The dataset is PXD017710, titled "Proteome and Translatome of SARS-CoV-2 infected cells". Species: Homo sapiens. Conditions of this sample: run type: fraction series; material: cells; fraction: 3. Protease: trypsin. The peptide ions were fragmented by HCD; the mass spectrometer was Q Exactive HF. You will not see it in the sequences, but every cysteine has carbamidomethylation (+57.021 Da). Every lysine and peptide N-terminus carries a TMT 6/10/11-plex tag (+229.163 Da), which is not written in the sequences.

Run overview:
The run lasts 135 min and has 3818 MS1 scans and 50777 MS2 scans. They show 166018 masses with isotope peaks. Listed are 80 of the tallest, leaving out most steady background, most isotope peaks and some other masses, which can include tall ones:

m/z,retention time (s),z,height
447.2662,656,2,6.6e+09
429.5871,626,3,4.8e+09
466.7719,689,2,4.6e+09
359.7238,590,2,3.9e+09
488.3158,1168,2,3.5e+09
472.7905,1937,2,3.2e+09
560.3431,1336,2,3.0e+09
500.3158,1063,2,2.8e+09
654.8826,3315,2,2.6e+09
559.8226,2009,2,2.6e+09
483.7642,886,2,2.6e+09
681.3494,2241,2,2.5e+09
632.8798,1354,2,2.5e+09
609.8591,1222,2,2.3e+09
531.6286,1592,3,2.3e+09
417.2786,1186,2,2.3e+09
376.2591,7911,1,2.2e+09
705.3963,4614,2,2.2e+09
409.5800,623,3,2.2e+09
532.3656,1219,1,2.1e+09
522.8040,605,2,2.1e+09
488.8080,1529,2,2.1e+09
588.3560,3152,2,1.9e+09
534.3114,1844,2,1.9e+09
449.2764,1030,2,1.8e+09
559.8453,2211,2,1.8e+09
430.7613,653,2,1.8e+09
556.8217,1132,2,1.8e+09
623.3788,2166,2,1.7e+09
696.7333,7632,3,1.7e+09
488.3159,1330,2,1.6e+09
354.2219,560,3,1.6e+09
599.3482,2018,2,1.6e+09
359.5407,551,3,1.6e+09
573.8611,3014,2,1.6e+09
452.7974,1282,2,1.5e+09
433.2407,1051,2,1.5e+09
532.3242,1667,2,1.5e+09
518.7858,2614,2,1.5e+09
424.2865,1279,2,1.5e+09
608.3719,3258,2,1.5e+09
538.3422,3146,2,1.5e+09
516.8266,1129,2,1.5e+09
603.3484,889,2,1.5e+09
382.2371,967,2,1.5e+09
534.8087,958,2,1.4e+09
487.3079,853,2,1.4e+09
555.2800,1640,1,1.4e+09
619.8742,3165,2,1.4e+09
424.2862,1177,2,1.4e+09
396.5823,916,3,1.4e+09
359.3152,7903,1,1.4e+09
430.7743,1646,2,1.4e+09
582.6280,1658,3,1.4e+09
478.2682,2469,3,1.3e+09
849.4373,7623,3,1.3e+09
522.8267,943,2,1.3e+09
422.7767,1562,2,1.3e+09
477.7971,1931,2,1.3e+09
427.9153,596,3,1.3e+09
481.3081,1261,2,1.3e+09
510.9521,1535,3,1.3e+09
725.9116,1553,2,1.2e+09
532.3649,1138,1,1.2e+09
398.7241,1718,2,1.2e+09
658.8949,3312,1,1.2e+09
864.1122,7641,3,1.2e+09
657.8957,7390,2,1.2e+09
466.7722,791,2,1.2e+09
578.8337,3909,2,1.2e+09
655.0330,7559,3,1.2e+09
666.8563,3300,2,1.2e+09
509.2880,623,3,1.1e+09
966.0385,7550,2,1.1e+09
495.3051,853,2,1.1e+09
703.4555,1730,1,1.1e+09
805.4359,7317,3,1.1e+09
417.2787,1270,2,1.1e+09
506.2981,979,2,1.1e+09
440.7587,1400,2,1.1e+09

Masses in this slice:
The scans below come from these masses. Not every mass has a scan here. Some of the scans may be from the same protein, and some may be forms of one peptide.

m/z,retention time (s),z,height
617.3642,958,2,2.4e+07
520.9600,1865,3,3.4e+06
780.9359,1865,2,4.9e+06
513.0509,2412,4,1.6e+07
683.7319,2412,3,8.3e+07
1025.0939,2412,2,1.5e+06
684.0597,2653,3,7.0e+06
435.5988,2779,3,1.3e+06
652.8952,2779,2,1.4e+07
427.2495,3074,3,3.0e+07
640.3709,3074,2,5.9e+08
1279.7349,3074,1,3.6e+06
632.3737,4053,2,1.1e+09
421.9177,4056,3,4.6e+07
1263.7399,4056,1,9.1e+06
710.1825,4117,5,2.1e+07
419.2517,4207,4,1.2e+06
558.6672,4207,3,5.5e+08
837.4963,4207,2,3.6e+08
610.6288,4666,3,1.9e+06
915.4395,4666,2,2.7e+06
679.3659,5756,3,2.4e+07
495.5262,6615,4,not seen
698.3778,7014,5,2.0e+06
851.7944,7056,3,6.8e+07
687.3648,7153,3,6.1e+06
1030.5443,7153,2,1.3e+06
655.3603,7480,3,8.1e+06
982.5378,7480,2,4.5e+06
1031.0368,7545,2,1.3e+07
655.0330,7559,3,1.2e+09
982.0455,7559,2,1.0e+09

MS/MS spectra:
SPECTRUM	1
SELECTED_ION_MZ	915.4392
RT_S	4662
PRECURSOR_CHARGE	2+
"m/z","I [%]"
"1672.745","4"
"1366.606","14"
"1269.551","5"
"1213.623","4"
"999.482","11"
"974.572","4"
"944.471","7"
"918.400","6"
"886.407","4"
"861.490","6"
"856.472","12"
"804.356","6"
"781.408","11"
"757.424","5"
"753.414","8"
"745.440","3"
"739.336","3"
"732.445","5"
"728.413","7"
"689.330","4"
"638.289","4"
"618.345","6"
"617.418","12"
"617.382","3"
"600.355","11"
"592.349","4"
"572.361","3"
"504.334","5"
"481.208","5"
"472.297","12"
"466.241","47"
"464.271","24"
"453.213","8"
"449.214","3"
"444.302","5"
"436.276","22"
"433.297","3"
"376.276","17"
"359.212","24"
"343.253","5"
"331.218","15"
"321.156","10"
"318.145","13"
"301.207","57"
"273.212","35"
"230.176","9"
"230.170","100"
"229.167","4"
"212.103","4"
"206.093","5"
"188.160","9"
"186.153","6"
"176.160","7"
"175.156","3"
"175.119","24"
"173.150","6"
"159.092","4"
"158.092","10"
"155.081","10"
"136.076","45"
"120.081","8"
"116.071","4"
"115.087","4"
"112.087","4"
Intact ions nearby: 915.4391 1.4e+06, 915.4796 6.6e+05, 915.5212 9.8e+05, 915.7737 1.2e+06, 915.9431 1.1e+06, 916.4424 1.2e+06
Suggested sequence: AYPGYYFTGDGAYR [very strong]
Protein: Acetyl-coenzyme A synthetase 2-like, mitochondrial (ACSS1, Q9NUB1)
Peak labels:
mz,ion
175.119,y1
466.241,y4
638.289,y6
739.336,y7
886.407,y8
1269.551,y11
1366.606,y12
301.207,b1
464.271,b2
618.345,b4
781.408,b5
944.471,b6
158.092,y1-NH3
321.156,y2-NH3
449.214,y4-NH3
273.212,a1
436.276,a2
753.414,a5
155.081,int PG
318.145,int YPG
481.208,int YPGY
112.087,R-NH3 immonium
120.081,F immonium
136.076,Y immonium
230.170,tag ion

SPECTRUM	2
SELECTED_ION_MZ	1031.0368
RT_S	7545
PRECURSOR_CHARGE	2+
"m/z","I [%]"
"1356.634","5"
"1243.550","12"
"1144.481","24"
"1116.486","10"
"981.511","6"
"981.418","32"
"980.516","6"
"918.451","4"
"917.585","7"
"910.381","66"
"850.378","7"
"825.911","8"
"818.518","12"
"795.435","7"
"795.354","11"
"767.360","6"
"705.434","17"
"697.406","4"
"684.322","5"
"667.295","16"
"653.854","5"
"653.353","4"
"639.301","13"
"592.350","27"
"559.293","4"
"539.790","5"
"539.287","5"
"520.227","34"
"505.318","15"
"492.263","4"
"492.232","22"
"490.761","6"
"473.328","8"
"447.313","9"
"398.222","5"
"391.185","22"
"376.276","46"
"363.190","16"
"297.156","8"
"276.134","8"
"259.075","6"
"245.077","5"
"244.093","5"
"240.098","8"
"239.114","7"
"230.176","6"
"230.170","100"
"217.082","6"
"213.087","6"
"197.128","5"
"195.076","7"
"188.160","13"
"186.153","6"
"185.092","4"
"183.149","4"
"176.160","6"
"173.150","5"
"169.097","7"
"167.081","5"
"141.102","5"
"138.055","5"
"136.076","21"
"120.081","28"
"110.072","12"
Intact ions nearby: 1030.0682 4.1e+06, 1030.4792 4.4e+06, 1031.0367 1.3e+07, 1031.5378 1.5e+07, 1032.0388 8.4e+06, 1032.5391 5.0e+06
Suggested sequence: no peptide assigned

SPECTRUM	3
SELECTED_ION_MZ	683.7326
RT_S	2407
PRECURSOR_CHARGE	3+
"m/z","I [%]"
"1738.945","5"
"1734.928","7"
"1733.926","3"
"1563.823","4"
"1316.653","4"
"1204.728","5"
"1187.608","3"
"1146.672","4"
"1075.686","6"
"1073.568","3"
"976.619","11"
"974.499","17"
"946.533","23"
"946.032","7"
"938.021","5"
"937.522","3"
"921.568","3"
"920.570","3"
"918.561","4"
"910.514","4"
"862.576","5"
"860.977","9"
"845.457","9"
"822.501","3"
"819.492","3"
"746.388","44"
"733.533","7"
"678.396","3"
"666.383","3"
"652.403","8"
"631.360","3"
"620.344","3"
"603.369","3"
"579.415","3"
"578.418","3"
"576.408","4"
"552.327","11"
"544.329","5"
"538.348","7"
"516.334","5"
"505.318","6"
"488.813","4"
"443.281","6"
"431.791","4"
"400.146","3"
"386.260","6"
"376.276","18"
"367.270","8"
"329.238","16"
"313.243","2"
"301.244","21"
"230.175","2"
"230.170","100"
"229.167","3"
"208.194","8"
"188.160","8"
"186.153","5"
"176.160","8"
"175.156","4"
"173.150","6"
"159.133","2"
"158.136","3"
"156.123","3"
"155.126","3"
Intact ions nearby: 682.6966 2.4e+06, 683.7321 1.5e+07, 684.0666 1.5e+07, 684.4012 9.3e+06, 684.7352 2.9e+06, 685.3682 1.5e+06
Suggested sequence: VGGTSDVEVNEKK [very strong]
Protein: 60 kDa heat shock protein, mitochondrial (HSPD1, P10809)
Peak labels:
mz,ion
376.276,y1
733.533,y2
367.270,y2++
862.576,y3
431.791,y3++
976.619,y4
488.813,y4++
1075.686,y5
538.348,y5++
1204.728,y6
652.403,y7++
860.977,y12++
329.238,b1
386.260,b2
443.281,b3
544.329,b4
631.360,b5
746.388,b6
845.457,b7
974.499,b8
1073.568,b9
1187.608,b10
1316.653,b11
301.244,a1
516.334,a4
603.369,a5
230.170,tag ion

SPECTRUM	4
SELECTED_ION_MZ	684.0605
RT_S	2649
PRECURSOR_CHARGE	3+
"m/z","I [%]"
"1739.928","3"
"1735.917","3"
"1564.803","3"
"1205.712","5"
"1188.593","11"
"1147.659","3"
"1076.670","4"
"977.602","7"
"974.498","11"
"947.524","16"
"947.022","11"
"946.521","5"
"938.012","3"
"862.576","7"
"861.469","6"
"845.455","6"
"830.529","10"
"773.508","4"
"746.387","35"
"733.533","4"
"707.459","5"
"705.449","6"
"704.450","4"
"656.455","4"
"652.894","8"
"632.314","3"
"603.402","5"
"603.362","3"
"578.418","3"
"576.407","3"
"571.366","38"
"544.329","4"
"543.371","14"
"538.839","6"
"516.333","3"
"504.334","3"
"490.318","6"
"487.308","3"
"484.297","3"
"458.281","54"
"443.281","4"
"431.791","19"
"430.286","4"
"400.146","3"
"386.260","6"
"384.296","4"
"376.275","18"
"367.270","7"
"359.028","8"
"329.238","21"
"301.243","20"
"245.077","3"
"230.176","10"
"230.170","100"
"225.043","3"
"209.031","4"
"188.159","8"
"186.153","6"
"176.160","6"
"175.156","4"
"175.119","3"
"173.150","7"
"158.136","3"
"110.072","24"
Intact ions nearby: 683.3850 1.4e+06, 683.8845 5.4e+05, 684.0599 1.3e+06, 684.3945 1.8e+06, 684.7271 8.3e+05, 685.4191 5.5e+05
Compared with scan 3, the neutral mass is about 0.98 Da heavier. Recurring here: scan 3's b6, b7, b8, y1, y2, y2++, y3 and y3++. Moved by the same mass, divided by the ion's charge: scan 3's b10 to 1188.593, y4 to 977.602, y5 to 1076.670, y5++ to 538.839, y6 to 1205.712.
Suggested sequence: VGGTSDVEVN[Deamidated]EKK [very strong]
Protein: 60 kDa heat shock protein, mitochondrial (HSPD1, P10809)
Peak labels:
mz,ion
376.275,y1
733.533,y2
367.270,y2++
862.576,y3
431.791,y3++
977.602,y4
1076.670,y5
538.839,y5++
1205.712,y6
603.362,y6++
652.894,y7++
861.469,y12++
329.238,b1
386.260,b2
443.281,b3
544.329,b4
746.387,b6
845.455,b7
974.498,b8
1188.593,b10
301.243,a1
516.333,a4
230.170,tag ion

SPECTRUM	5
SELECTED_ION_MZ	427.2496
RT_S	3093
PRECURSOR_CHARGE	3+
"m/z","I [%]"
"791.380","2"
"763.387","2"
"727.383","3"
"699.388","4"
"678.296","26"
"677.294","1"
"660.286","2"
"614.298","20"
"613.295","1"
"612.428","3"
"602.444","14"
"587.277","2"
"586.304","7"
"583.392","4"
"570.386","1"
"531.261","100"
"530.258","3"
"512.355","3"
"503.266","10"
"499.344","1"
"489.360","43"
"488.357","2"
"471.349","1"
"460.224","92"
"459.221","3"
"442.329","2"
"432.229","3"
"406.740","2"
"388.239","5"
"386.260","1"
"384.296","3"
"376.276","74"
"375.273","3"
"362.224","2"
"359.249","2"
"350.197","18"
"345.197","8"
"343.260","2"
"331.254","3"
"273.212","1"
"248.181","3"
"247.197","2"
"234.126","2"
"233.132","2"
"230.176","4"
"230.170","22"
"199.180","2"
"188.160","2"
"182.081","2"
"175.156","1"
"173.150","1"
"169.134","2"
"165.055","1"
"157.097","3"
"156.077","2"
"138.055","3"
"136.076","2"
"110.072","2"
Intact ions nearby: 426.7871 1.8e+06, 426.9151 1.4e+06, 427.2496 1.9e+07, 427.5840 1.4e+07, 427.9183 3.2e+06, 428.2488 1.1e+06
Suggested sequence: DDAM[Oxidation]LLK [very strong]
Protein: 60 kDa heat shock protein, mitochondrial (HSPD1, P10809)
Peak labels:
mz,ion
376.276,y1
489.360,y2
602.444,y3
345.197,b1
460.224,b2
531.261,b3
678.296,b4
791.380,b5
359.249,y1-NH3
471.349,y2-H2O
614.298,b4-CH4SO
660.286,b4-H2O
727.383,b5-CH4SO
432.229,a2
503.266,a3
763.387,a5
230.170,tag ion

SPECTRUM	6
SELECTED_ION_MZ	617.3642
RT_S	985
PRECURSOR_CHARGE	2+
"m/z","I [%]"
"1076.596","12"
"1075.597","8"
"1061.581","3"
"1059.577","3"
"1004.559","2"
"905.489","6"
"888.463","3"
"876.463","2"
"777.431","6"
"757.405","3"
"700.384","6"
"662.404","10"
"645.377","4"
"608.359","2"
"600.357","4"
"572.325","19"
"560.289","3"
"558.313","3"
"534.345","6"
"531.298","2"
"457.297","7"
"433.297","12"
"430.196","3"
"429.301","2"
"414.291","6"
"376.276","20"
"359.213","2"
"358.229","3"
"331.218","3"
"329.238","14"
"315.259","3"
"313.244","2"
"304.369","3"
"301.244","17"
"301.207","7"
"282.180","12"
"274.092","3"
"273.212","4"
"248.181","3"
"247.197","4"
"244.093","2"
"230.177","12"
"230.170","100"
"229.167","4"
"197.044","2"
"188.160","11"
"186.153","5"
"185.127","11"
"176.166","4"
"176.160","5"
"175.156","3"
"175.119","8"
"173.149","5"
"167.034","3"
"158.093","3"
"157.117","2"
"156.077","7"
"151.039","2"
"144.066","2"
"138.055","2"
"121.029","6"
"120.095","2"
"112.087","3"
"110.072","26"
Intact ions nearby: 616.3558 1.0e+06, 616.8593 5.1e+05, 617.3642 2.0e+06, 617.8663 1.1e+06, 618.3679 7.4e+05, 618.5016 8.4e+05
Suggested sequence: VQDQTGK [very strong]
Protein: DmX-like protein 1 (DMXL1, Q9Y485)
Peak labels:
mz,ion
376.276,y1
433.297,y2
534.345,y3
662.404,y4
777.431,y5
905.489,y6
329.238,b1
457.297,b2
572.325,b3
700.384,b4
645.377,y4-NH3
888.463,y6-NH3
301.244,a1
429.301,a2
608.359,precursor-H2O++
230.170,tag ion

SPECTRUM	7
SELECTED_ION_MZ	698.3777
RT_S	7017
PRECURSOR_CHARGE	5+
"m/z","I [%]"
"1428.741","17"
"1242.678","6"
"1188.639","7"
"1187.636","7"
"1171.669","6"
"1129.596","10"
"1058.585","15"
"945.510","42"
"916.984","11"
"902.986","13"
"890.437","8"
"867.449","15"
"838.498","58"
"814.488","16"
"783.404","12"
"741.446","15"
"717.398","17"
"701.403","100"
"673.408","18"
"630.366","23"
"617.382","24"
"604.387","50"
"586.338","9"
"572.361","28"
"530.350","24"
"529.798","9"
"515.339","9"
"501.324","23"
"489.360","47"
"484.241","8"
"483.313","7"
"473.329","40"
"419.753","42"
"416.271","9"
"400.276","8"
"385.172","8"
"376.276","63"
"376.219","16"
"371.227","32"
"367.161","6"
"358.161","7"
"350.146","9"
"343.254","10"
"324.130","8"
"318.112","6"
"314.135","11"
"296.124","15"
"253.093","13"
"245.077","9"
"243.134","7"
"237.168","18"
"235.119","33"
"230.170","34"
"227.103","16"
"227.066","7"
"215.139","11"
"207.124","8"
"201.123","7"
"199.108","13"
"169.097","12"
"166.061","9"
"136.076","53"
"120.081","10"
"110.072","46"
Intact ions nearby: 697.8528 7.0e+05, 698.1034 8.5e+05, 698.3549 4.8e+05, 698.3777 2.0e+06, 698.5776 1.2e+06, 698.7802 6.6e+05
Suggested sequence: LGTAEIEDAIADHPAVPESAVIGYPHDIK as its M+1 isotope [very strong]
Protein: Acetyl-coenzyme A synthetase 2-like, mitochondrial (ACSS1, Q9NUB1)
Peak labels:
mz,ion
376.276,y1
489.360,y2
604.387,y3
741.446,y4
371.227,y4++
838.498,y5
419.753,y5++
1058.585,y7
529.798,y7++
1171.669,y8
586.338,y8++
343.254,b1
400.276,b2
501.324,b3
572.361,b4
701.403,b5
814.488,b6
1129.596,b9
1242.678,b10
1428.741,b12
783.404,b13++
867.449,b15++
916.984,b16++
483.313,b3-H2O
473.329,a3
673.408,a5
169.097,int PA
199.108,int PE-CO
207.124,int HP-CO
215.139,int EI-CO
227.066,int ED-H2O
227.103,int PE
235.119,int HP
243.134,int EI
245.077,int ED
253.093,int DH
296.124,int PES-H2O
314.135,int PES
324.130,int ADH
350.146,int DHP
358.161,int IED
385.172,int PESA
484.241,int PESAV
110.072,H immonium
136.076,Y immonium
230.170,tag ion

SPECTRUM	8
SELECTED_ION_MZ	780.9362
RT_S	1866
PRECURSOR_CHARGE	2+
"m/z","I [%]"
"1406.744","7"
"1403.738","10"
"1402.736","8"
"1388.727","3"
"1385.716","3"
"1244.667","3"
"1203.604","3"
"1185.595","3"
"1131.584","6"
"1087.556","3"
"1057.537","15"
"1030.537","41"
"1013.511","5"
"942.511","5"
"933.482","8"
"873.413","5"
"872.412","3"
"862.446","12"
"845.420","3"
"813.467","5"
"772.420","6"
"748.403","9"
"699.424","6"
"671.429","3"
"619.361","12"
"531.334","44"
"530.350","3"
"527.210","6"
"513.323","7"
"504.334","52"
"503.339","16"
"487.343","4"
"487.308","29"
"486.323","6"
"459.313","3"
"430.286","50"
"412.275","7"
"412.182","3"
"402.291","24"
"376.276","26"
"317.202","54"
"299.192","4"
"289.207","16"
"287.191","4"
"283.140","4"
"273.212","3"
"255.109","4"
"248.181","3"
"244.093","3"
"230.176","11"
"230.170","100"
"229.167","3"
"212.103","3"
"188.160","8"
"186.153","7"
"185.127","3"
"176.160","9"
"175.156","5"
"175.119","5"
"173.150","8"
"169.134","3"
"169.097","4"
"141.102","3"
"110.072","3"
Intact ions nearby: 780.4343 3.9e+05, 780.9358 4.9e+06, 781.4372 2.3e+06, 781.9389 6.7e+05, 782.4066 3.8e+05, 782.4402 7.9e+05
Suggested sequence: SLTPANEDQK [very strong]
Protein: 60 kDa heat shock protein, mitochondrial (HSPD1, P10809)
Peak labels:
mz,ion
376.276,y1
504.334,y2
619.361,y3
748.403,y4
862.446,y5
933.482,y6
1030.537,y7
1131.584,y8
1244.667,y9
317.202,b1
430.286,b2
531.334,b3
699.424,b5
813.467,b6
942.511,b7
1057.537,b8
1185.595,b9
486.323,y2-H2O
487.308,y2-NH3
845.420,y5-NH3
1013.511,y7-NH3
412.275,b2-H2O
513.323,b3-H2O
289.207,a1
402.291,a2
503.339,a3
671.429,a5
772.420,precursor-NH3++
141.102,int PA-CO
169.097,int PA
244.093,int NE
283.140,int PAN
412.182,int PANE
527.210,int PANED
230.170,tag ion

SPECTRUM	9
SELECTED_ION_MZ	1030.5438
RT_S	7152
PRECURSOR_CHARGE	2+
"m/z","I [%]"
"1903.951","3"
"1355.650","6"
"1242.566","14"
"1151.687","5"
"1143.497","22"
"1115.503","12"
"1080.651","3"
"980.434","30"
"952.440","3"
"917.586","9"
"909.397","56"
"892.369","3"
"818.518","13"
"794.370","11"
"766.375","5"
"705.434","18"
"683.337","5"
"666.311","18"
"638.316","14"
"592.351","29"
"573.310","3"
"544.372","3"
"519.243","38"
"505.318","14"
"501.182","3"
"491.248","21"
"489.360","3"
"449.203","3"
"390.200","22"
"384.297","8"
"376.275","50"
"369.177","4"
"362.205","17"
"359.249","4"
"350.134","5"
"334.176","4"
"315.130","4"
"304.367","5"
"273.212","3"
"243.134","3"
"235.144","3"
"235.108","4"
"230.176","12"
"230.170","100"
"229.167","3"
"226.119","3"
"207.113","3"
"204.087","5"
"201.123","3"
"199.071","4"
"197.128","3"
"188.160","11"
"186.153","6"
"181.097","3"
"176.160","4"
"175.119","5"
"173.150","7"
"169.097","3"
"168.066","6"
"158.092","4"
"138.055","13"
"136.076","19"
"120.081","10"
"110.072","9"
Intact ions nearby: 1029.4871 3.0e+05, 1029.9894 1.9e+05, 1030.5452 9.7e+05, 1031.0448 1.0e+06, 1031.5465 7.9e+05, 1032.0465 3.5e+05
Suggested sequence: CEFQDAYVLLSEK [very strong]
Protein: 60 kDa heat shock protein, mitochondrial (HSPD1, P10809)
Peak labels:
mz,ion
376.275,y1
505.318,y2
592.351,y3
705.434,y4
818.518,y5
917.586,y6
1080.651,y7
1151.687,y8
390.200,b1
519.243,b2
666.311,b3
794.370,b4
909.397,b5
980.434,b6
1143.497,b7
1242.566,b8
1355.650,b9
359.249,y1-NH3
892.369,b5-NH3
362.205,a1
491.248,a2
638.316,a3
766.375,a4
952.440,a6
1115.503,a7
201.123,int LS
207.113,int AY-CO
235.108,int AY
315.130,int QDA
334.176,int AYV
350.134,int DAY
449.203,int DAYV
120.081,F immonium
136.076,Y immonium
230.170,tag ion

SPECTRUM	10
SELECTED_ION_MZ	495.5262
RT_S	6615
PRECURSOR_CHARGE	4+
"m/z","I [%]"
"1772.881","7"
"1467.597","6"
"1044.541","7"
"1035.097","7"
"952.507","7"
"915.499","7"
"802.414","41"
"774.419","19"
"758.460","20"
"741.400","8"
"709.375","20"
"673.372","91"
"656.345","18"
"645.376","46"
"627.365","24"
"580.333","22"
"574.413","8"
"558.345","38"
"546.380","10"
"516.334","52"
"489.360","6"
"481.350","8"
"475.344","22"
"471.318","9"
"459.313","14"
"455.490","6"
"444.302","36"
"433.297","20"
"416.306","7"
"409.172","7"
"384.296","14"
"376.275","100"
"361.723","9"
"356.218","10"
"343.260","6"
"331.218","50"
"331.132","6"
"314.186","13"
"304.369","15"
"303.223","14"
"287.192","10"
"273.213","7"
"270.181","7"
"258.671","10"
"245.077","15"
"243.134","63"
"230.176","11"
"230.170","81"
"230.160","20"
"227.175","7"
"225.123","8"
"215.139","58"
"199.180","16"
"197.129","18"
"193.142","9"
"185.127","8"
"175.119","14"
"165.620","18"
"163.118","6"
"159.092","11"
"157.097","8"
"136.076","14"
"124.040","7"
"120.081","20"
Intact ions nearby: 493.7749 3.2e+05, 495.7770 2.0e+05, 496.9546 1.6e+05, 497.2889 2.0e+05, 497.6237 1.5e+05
Suggested sequence: TLNDELEIIEGM[Oxidation]K [very strong]
Protein: 60 kDa heat shock protein, mitochondrial (HSPD1, P10809)
Peak labels:
mz,ion
376.275,y1
580.333,y3
709.375,y4
331.218,b1
444.302,b2
558.345,b3
673.372,b4
802.414,b5
915.499,b6
1044.541,b7
459.313,y2-CH4SO
516.334,y3-CH4SO
758.460,y5-CH4SO
656.345,b4-NH3
303.223,a1
416.306,a2
645.376,a4
774.419,a5
356.218,int LEI
230.170,tag ion

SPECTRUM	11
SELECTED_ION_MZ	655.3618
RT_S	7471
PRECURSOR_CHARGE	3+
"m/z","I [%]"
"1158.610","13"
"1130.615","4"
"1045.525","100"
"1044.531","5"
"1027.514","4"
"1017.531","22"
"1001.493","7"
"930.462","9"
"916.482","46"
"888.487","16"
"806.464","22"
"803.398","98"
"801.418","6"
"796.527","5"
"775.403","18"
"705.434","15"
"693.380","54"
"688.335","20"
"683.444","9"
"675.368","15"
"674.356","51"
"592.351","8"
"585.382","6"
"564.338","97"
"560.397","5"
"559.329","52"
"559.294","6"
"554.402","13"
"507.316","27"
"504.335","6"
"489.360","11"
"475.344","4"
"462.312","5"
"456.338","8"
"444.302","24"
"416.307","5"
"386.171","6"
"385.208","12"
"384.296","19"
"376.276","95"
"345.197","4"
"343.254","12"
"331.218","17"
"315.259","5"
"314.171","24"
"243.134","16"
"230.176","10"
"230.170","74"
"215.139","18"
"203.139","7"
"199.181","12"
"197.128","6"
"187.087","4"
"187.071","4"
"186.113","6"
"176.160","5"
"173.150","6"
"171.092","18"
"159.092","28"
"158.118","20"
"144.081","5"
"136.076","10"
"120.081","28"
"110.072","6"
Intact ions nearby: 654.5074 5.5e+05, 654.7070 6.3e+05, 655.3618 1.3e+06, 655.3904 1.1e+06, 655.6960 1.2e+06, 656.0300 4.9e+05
Relative to scan 10, the neutral mass is about 15.01 Da lighter. Shared peaks include that scan's b1, b2 and y1.
Suggested sequence: TLN[Deamidated]DELEIIEGMK [very strong]
Protein: 60 kDa heat shock protein, mitochondrial (HSPD1, P10809)
Peak labels:
mz,ion
376.276,y1
507.316,y2
564.338,y3
693.380,y4
806.464,y5
331.218,b1
444.302,b2
559.329,b3
674.356,b4
803.398,b5
916.482,b6
1045.525,b7
1158.610,b8
675.368,y4-H2O
1027.514,b7-H2O
416.307,a2
775.403,a5
888.487,a6
1017.531,a7
1130.615,a8
187.071,int EG
215.139,int EL-CO
243.134,int EL
230.170,tag ion

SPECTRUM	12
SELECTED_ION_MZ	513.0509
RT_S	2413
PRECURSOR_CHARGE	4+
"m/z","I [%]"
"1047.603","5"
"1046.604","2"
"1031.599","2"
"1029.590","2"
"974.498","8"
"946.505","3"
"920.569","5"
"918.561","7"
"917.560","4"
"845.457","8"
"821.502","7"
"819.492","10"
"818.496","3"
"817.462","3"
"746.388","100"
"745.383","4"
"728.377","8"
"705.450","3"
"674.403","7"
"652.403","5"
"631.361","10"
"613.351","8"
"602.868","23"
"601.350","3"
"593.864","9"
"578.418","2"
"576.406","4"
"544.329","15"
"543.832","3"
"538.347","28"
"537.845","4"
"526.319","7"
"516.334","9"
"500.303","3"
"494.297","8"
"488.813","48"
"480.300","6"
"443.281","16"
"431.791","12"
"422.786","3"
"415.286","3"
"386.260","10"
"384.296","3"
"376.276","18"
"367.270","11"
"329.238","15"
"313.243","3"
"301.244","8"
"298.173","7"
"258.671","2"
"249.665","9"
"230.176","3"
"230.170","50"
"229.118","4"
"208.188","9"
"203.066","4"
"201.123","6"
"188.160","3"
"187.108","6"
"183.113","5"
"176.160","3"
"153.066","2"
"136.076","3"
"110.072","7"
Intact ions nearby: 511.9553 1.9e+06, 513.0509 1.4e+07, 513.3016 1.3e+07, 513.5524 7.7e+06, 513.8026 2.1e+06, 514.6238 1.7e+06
The same neutral mass as scan 3, at another charge and at about the same time. Shared peaks include that scan's b7, b8, y1, y2++, y3++, y4++, y5++ and y7++.
Suggested sequence: VGGTSDVEVNEKK [very strong]
Protein: 60 kDa heat shock protein, mitochondrial (HSPD1, P10809)
Peak labels:
mz,ion
376.276,y1
367.270,y2++
431.791,y3++
488.813,y4++
538.347,y5++
602.868,y6++
652.403,y7++
329.238,b1
386.260,b2
443.281,b3
544.329,b4
631.361,b5
746.388,b6
845.457,b7
974.498,b8
422.786,y3-H2O++
480.300,y4-NH3++
593.864,y6-H2O++
526.319,b4-H2O
613.351,b5-H2O
728.377,b6-H2O
301.244,a1
415.286,a3
516.334,a4
817.462,a7
946.505,a8
201.123,int VE-CO
203.066,int SD
229.118,int VE
601.350,int NEK
230.170,tag ion

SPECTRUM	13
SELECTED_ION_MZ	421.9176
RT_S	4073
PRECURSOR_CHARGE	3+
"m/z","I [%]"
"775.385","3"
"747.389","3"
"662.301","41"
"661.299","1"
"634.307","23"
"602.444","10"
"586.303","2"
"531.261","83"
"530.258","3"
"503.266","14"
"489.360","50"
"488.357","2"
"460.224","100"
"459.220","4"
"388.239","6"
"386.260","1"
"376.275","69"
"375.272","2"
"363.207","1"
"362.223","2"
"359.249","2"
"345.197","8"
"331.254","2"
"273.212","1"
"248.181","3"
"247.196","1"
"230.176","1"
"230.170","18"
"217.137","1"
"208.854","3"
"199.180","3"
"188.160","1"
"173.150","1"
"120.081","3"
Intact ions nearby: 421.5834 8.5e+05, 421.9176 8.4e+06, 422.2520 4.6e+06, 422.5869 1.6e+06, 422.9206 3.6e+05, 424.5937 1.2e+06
Against scan 5, the neutral mass is about 16.00 Da lighter. The peaks in common include that scan's b1, b2, b3, y1, y2 and y3. Moved by the same mass: scan 5's b4 to 662.301, b5 to 775.385.
Suggested sequence: DDAMLLK [very strong]
Protein: 60 kDa heat shock protein, mitochondrial (HSPD1, P10809)
Peak labels:
mz,ion
376.275,y1
489.360,y2
602.444,y3
345.197,b1
460.224,b2
531.261,b3
662.301,b4
775.385,b5
359.249,y1-NH3
503.266,a3
634.307,a4
747.389,a5
230.170,tag ion

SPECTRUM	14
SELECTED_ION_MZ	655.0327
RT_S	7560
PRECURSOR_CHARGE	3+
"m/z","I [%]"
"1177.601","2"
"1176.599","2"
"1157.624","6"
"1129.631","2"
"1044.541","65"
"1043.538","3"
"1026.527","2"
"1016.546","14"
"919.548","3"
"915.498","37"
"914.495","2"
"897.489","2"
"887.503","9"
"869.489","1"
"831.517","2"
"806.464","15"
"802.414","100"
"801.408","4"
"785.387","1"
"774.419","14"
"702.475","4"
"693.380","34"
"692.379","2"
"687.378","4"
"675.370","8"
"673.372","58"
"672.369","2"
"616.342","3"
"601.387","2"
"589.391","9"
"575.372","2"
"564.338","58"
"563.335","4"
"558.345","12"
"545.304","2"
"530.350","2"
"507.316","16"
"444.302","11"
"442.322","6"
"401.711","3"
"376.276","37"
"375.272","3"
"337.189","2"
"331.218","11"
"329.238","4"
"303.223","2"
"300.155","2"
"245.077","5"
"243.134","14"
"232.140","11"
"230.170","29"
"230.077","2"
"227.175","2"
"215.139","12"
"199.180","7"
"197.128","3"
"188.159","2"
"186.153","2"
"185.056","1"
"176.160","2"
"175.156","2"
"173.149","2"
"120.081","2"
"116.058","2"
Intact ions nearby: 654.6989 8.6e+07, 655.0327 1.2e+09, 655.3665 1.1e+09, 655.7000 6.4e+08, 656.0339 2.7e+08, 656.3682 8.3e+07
Against scan 11, this peptide measures about 0.99 Da lighter. Recurring here: that scan's b1, b2, y1, y2, y3, y4 and y5. Moved by the same mass: that scan's b3 to 558.345, b4 to 673.372, b5 to 802.414, b6 to 915.498, b7 to 1044.541.
Suggested sequence: TLNDELEIIEGMK [very strong]
Protein: 60 kDa heat shock protein, mitochondrial (HSPD1, P10809)
Peak labels:
mz,ion
376.276,y1
507.316,y2
564.338,y3
693.380,y4
806.464,y5
919.548,y6
331.218,b1
444.302,b2
558.345,b3
673.372,b4
802.414,b5
915.498,b6
1044.541,b7
1157.624,b8
675.370,y4-H2O
785.387,b5-NH3
897.489,b6-H2O
1026.527,b7-H2O
303.223,a1
530.350,a3
774.419,a5
887.503,a6
1016.546,a7
1129.631,a8
199.180,int II-CO
215.139,int EL-CO
227.175,int II
230.077,int ND
243.134,int EL
245.077,int DE
300.155,int IEG
230.170,tag ion

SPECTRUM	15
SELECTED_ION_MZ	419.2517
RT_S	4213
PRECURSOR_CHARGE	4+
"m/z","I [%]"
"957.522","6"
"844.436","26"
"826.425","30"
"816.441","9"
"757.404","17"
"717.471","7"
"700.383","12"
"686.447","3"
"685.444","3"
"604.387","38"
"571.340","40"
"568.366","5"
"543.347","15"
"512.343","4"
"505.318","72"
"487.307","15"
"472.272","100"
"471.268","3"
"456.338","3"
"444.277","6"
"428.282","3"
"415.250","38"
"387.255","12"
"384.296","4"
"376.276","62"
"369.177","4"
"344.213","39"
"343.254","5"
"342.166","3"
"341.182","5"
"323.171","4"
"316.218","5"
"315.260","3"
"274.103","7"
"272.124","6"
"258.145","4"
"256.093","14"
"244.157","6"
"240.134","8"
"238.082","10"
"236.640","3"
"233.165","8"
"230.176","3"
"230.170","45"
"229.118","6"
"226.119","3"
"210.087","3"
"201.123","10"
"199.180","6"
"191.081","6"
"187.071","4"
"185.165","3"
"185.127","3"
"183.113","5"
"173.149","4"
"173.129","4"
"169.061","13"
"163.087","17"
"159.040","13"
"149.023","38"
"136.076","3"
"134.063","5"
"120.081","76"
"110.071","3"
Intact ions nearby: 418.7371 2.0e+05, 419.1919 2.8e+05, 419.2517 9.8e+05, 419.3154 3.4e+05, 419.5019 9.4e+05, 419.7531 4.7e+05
Suggested sequence: NAGVEGSLIVEK [very strong]
Protein: 60 kDa heat shock protein, mitochondrial (HSPD1, P10809)
Peak labels:
mz,ion
376.276,y1
505.318,y2
604.387,y3
717.471,y4
344.213,b1
415.250,b2
472.272,b3
571.340,b4
700.383,b5
757.404,b6
844.436,b7
957.522,b8
487.307,y2-H2O
244.157,y2-H2O++
826.425,b7-H2O
316.218,a1
387.255,a2
444.277,a3
543.347,a4
816.441,a7
169.061,int EG-H2O
173.129,int SL-CO
183.113,int SL-H2O
187.071,int EG
201.123,int SL
229.118,int VE
240.134,int GSL-H2O
256.093,int EGS-H2O
258.145,int GSL
274.103,int EGS
230.170,tag ion

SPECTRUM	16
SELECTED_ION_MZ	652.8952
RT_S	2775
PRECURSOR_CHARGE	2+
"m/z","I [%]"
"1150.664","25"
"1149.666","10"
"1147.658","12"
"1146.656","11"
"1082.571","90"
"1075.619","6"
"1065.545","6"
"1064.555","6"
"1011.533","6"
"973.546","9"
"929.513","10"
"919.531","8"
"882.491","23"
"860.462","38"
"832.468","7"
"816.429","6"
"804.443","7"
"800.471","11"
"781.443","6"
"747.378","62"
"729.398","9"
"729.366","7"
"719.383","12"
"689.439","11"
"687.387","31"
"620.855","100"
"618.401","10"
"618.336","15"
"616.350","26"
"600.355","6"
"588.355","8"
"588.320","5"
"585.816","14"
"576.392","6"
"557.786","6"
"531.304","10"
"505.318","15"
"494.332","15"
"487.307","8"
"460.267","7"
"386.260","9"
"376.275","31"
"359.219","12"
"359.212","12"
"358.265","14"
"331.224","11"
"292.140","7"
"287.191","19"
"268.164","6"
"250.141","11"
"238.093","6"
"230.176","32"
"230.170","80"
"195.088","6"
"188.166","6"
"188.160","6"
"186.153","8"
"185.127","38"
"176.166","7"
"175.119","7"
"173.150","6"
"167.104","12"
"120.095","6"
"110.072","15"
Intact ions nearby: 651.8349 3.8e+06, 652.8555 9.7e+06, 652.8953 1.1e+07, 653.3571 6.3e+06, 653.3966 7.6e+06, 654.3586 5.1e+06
Suggested sequence: GVTEAIEK [very strong]
Protein: CLIP-associating protein 1 (CLASP1, Q7Z460)
Peak labels:
mz,ion
376.275,y1
505.318,y2
618.401,y3
689.439,y4
919.531,y6
460.267,y6++
287.191,b1
386.260,b2
487.307,b3
616.350,b4
687.387,b5
800.471,b6
929.513,b7
358.265,a2
588.355,a4
230.170,tag ion

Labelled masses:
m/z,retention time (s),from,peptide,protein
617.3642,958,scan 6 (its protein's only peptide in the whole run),VQDQTGK,DMXL1 (rests on one peptide)
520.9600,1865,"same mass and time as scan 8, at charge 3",SLTPANEDQK,HSPD1
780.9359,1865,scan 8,SLTPANEDQK,HSPD1
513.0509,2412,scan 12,VGGTSDVEVNEKK,HSPD1
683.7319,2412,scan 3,VGGTSDVEVNEKK,HSPD1
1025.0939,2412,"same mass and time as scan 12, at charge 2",VGGTSDVEVNEKK,HSPD1
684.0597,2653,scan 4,VGGTSDVEVN[Deamidated]EKK,HSPD1
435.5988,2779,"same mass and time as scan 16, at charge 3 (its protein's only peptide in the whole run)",GVTEAIEK,CLASP1 (rests on one peptide)
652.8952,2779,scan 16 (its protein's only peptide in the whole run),GVTEAIEK,CLASP1 (rests on one peptide)
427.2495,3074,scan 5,DDAM[Oxidation]LLK,HSPD1
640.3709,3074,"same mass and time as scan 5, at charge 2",DDAM[Oxidation]LLK,HSPD1
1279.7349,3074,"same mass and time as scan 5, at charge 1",DDAM[Oxidation]LLK,HSPD1
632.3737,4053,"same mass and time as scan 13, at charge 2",DDAMLLK,HSPD1
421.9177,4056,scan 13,DDAMLLK,HSPD1
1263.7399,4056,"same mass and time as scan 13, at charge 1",DDAMLLK,HSPD1
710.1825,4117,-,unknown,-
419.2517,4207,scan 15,NAGVEGSLIVEK,HSPD1
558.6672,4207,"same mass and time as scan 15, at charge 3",NAGVEGSLIVEK,HSPD1
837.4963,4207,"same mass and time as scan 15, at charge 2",NAGVEGSLIVEK,HSPD1
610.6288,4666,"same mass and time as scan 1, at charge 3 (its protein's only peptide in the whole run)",AYPGYYFTGDGAYR,ACSS1 (rests on one peptide)
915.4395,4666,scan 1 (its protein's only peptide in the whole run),AYPGYYFTGDGAYR,ACSS1 (rests on one peptide)
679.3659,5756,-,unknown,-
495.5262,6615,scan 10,TLNDELEIIEGM[Oxidation]K,HSPD1
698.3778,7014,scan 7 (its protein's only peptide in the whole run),LGTAEIEDAIADHPAVPESAVIGYPHDIK as its M+1 isotope,ACSS1 (rests on one peptide)
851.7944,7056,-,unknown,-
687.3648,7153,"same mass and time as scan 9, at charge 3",CEFQDAYVLLSEK,HSPD1
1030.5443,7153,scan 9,CEFQDAYVLLSEK,HSPD1
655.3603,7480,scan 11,TLN[Deamidated]DELEIIEGMK,HSPD1
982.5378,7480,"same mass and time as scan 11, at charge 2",TLN[Deamidated]DELEIIEGMK,HSPD1
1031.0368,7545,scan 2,unknown,-
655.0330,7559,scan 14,TLNDELEIIEGMK,HSPD1
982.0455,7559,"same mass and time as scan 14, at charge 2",TLNDELEIIEGMK,HSPD1

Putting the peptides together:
- Scans 1 and 7: 2 peptides of Acetyl-coenzyme A synthetase 2-like, mitochondrial (ACSS1, Q9NUB1). These scans cover residues 524-537 and 560-588 of its 689 residues.
- Scans 3, 4, 5, 8, 9, 10, 11, 12, 13, 14 and 15: 6 peptides of 60 kDa heat shock protein, mitochondrial (HSPD1, P10809). These scans cover residues 206-218, 237-249, 353-359, 406-418, 453-462 and 482-493 of its 573 residues.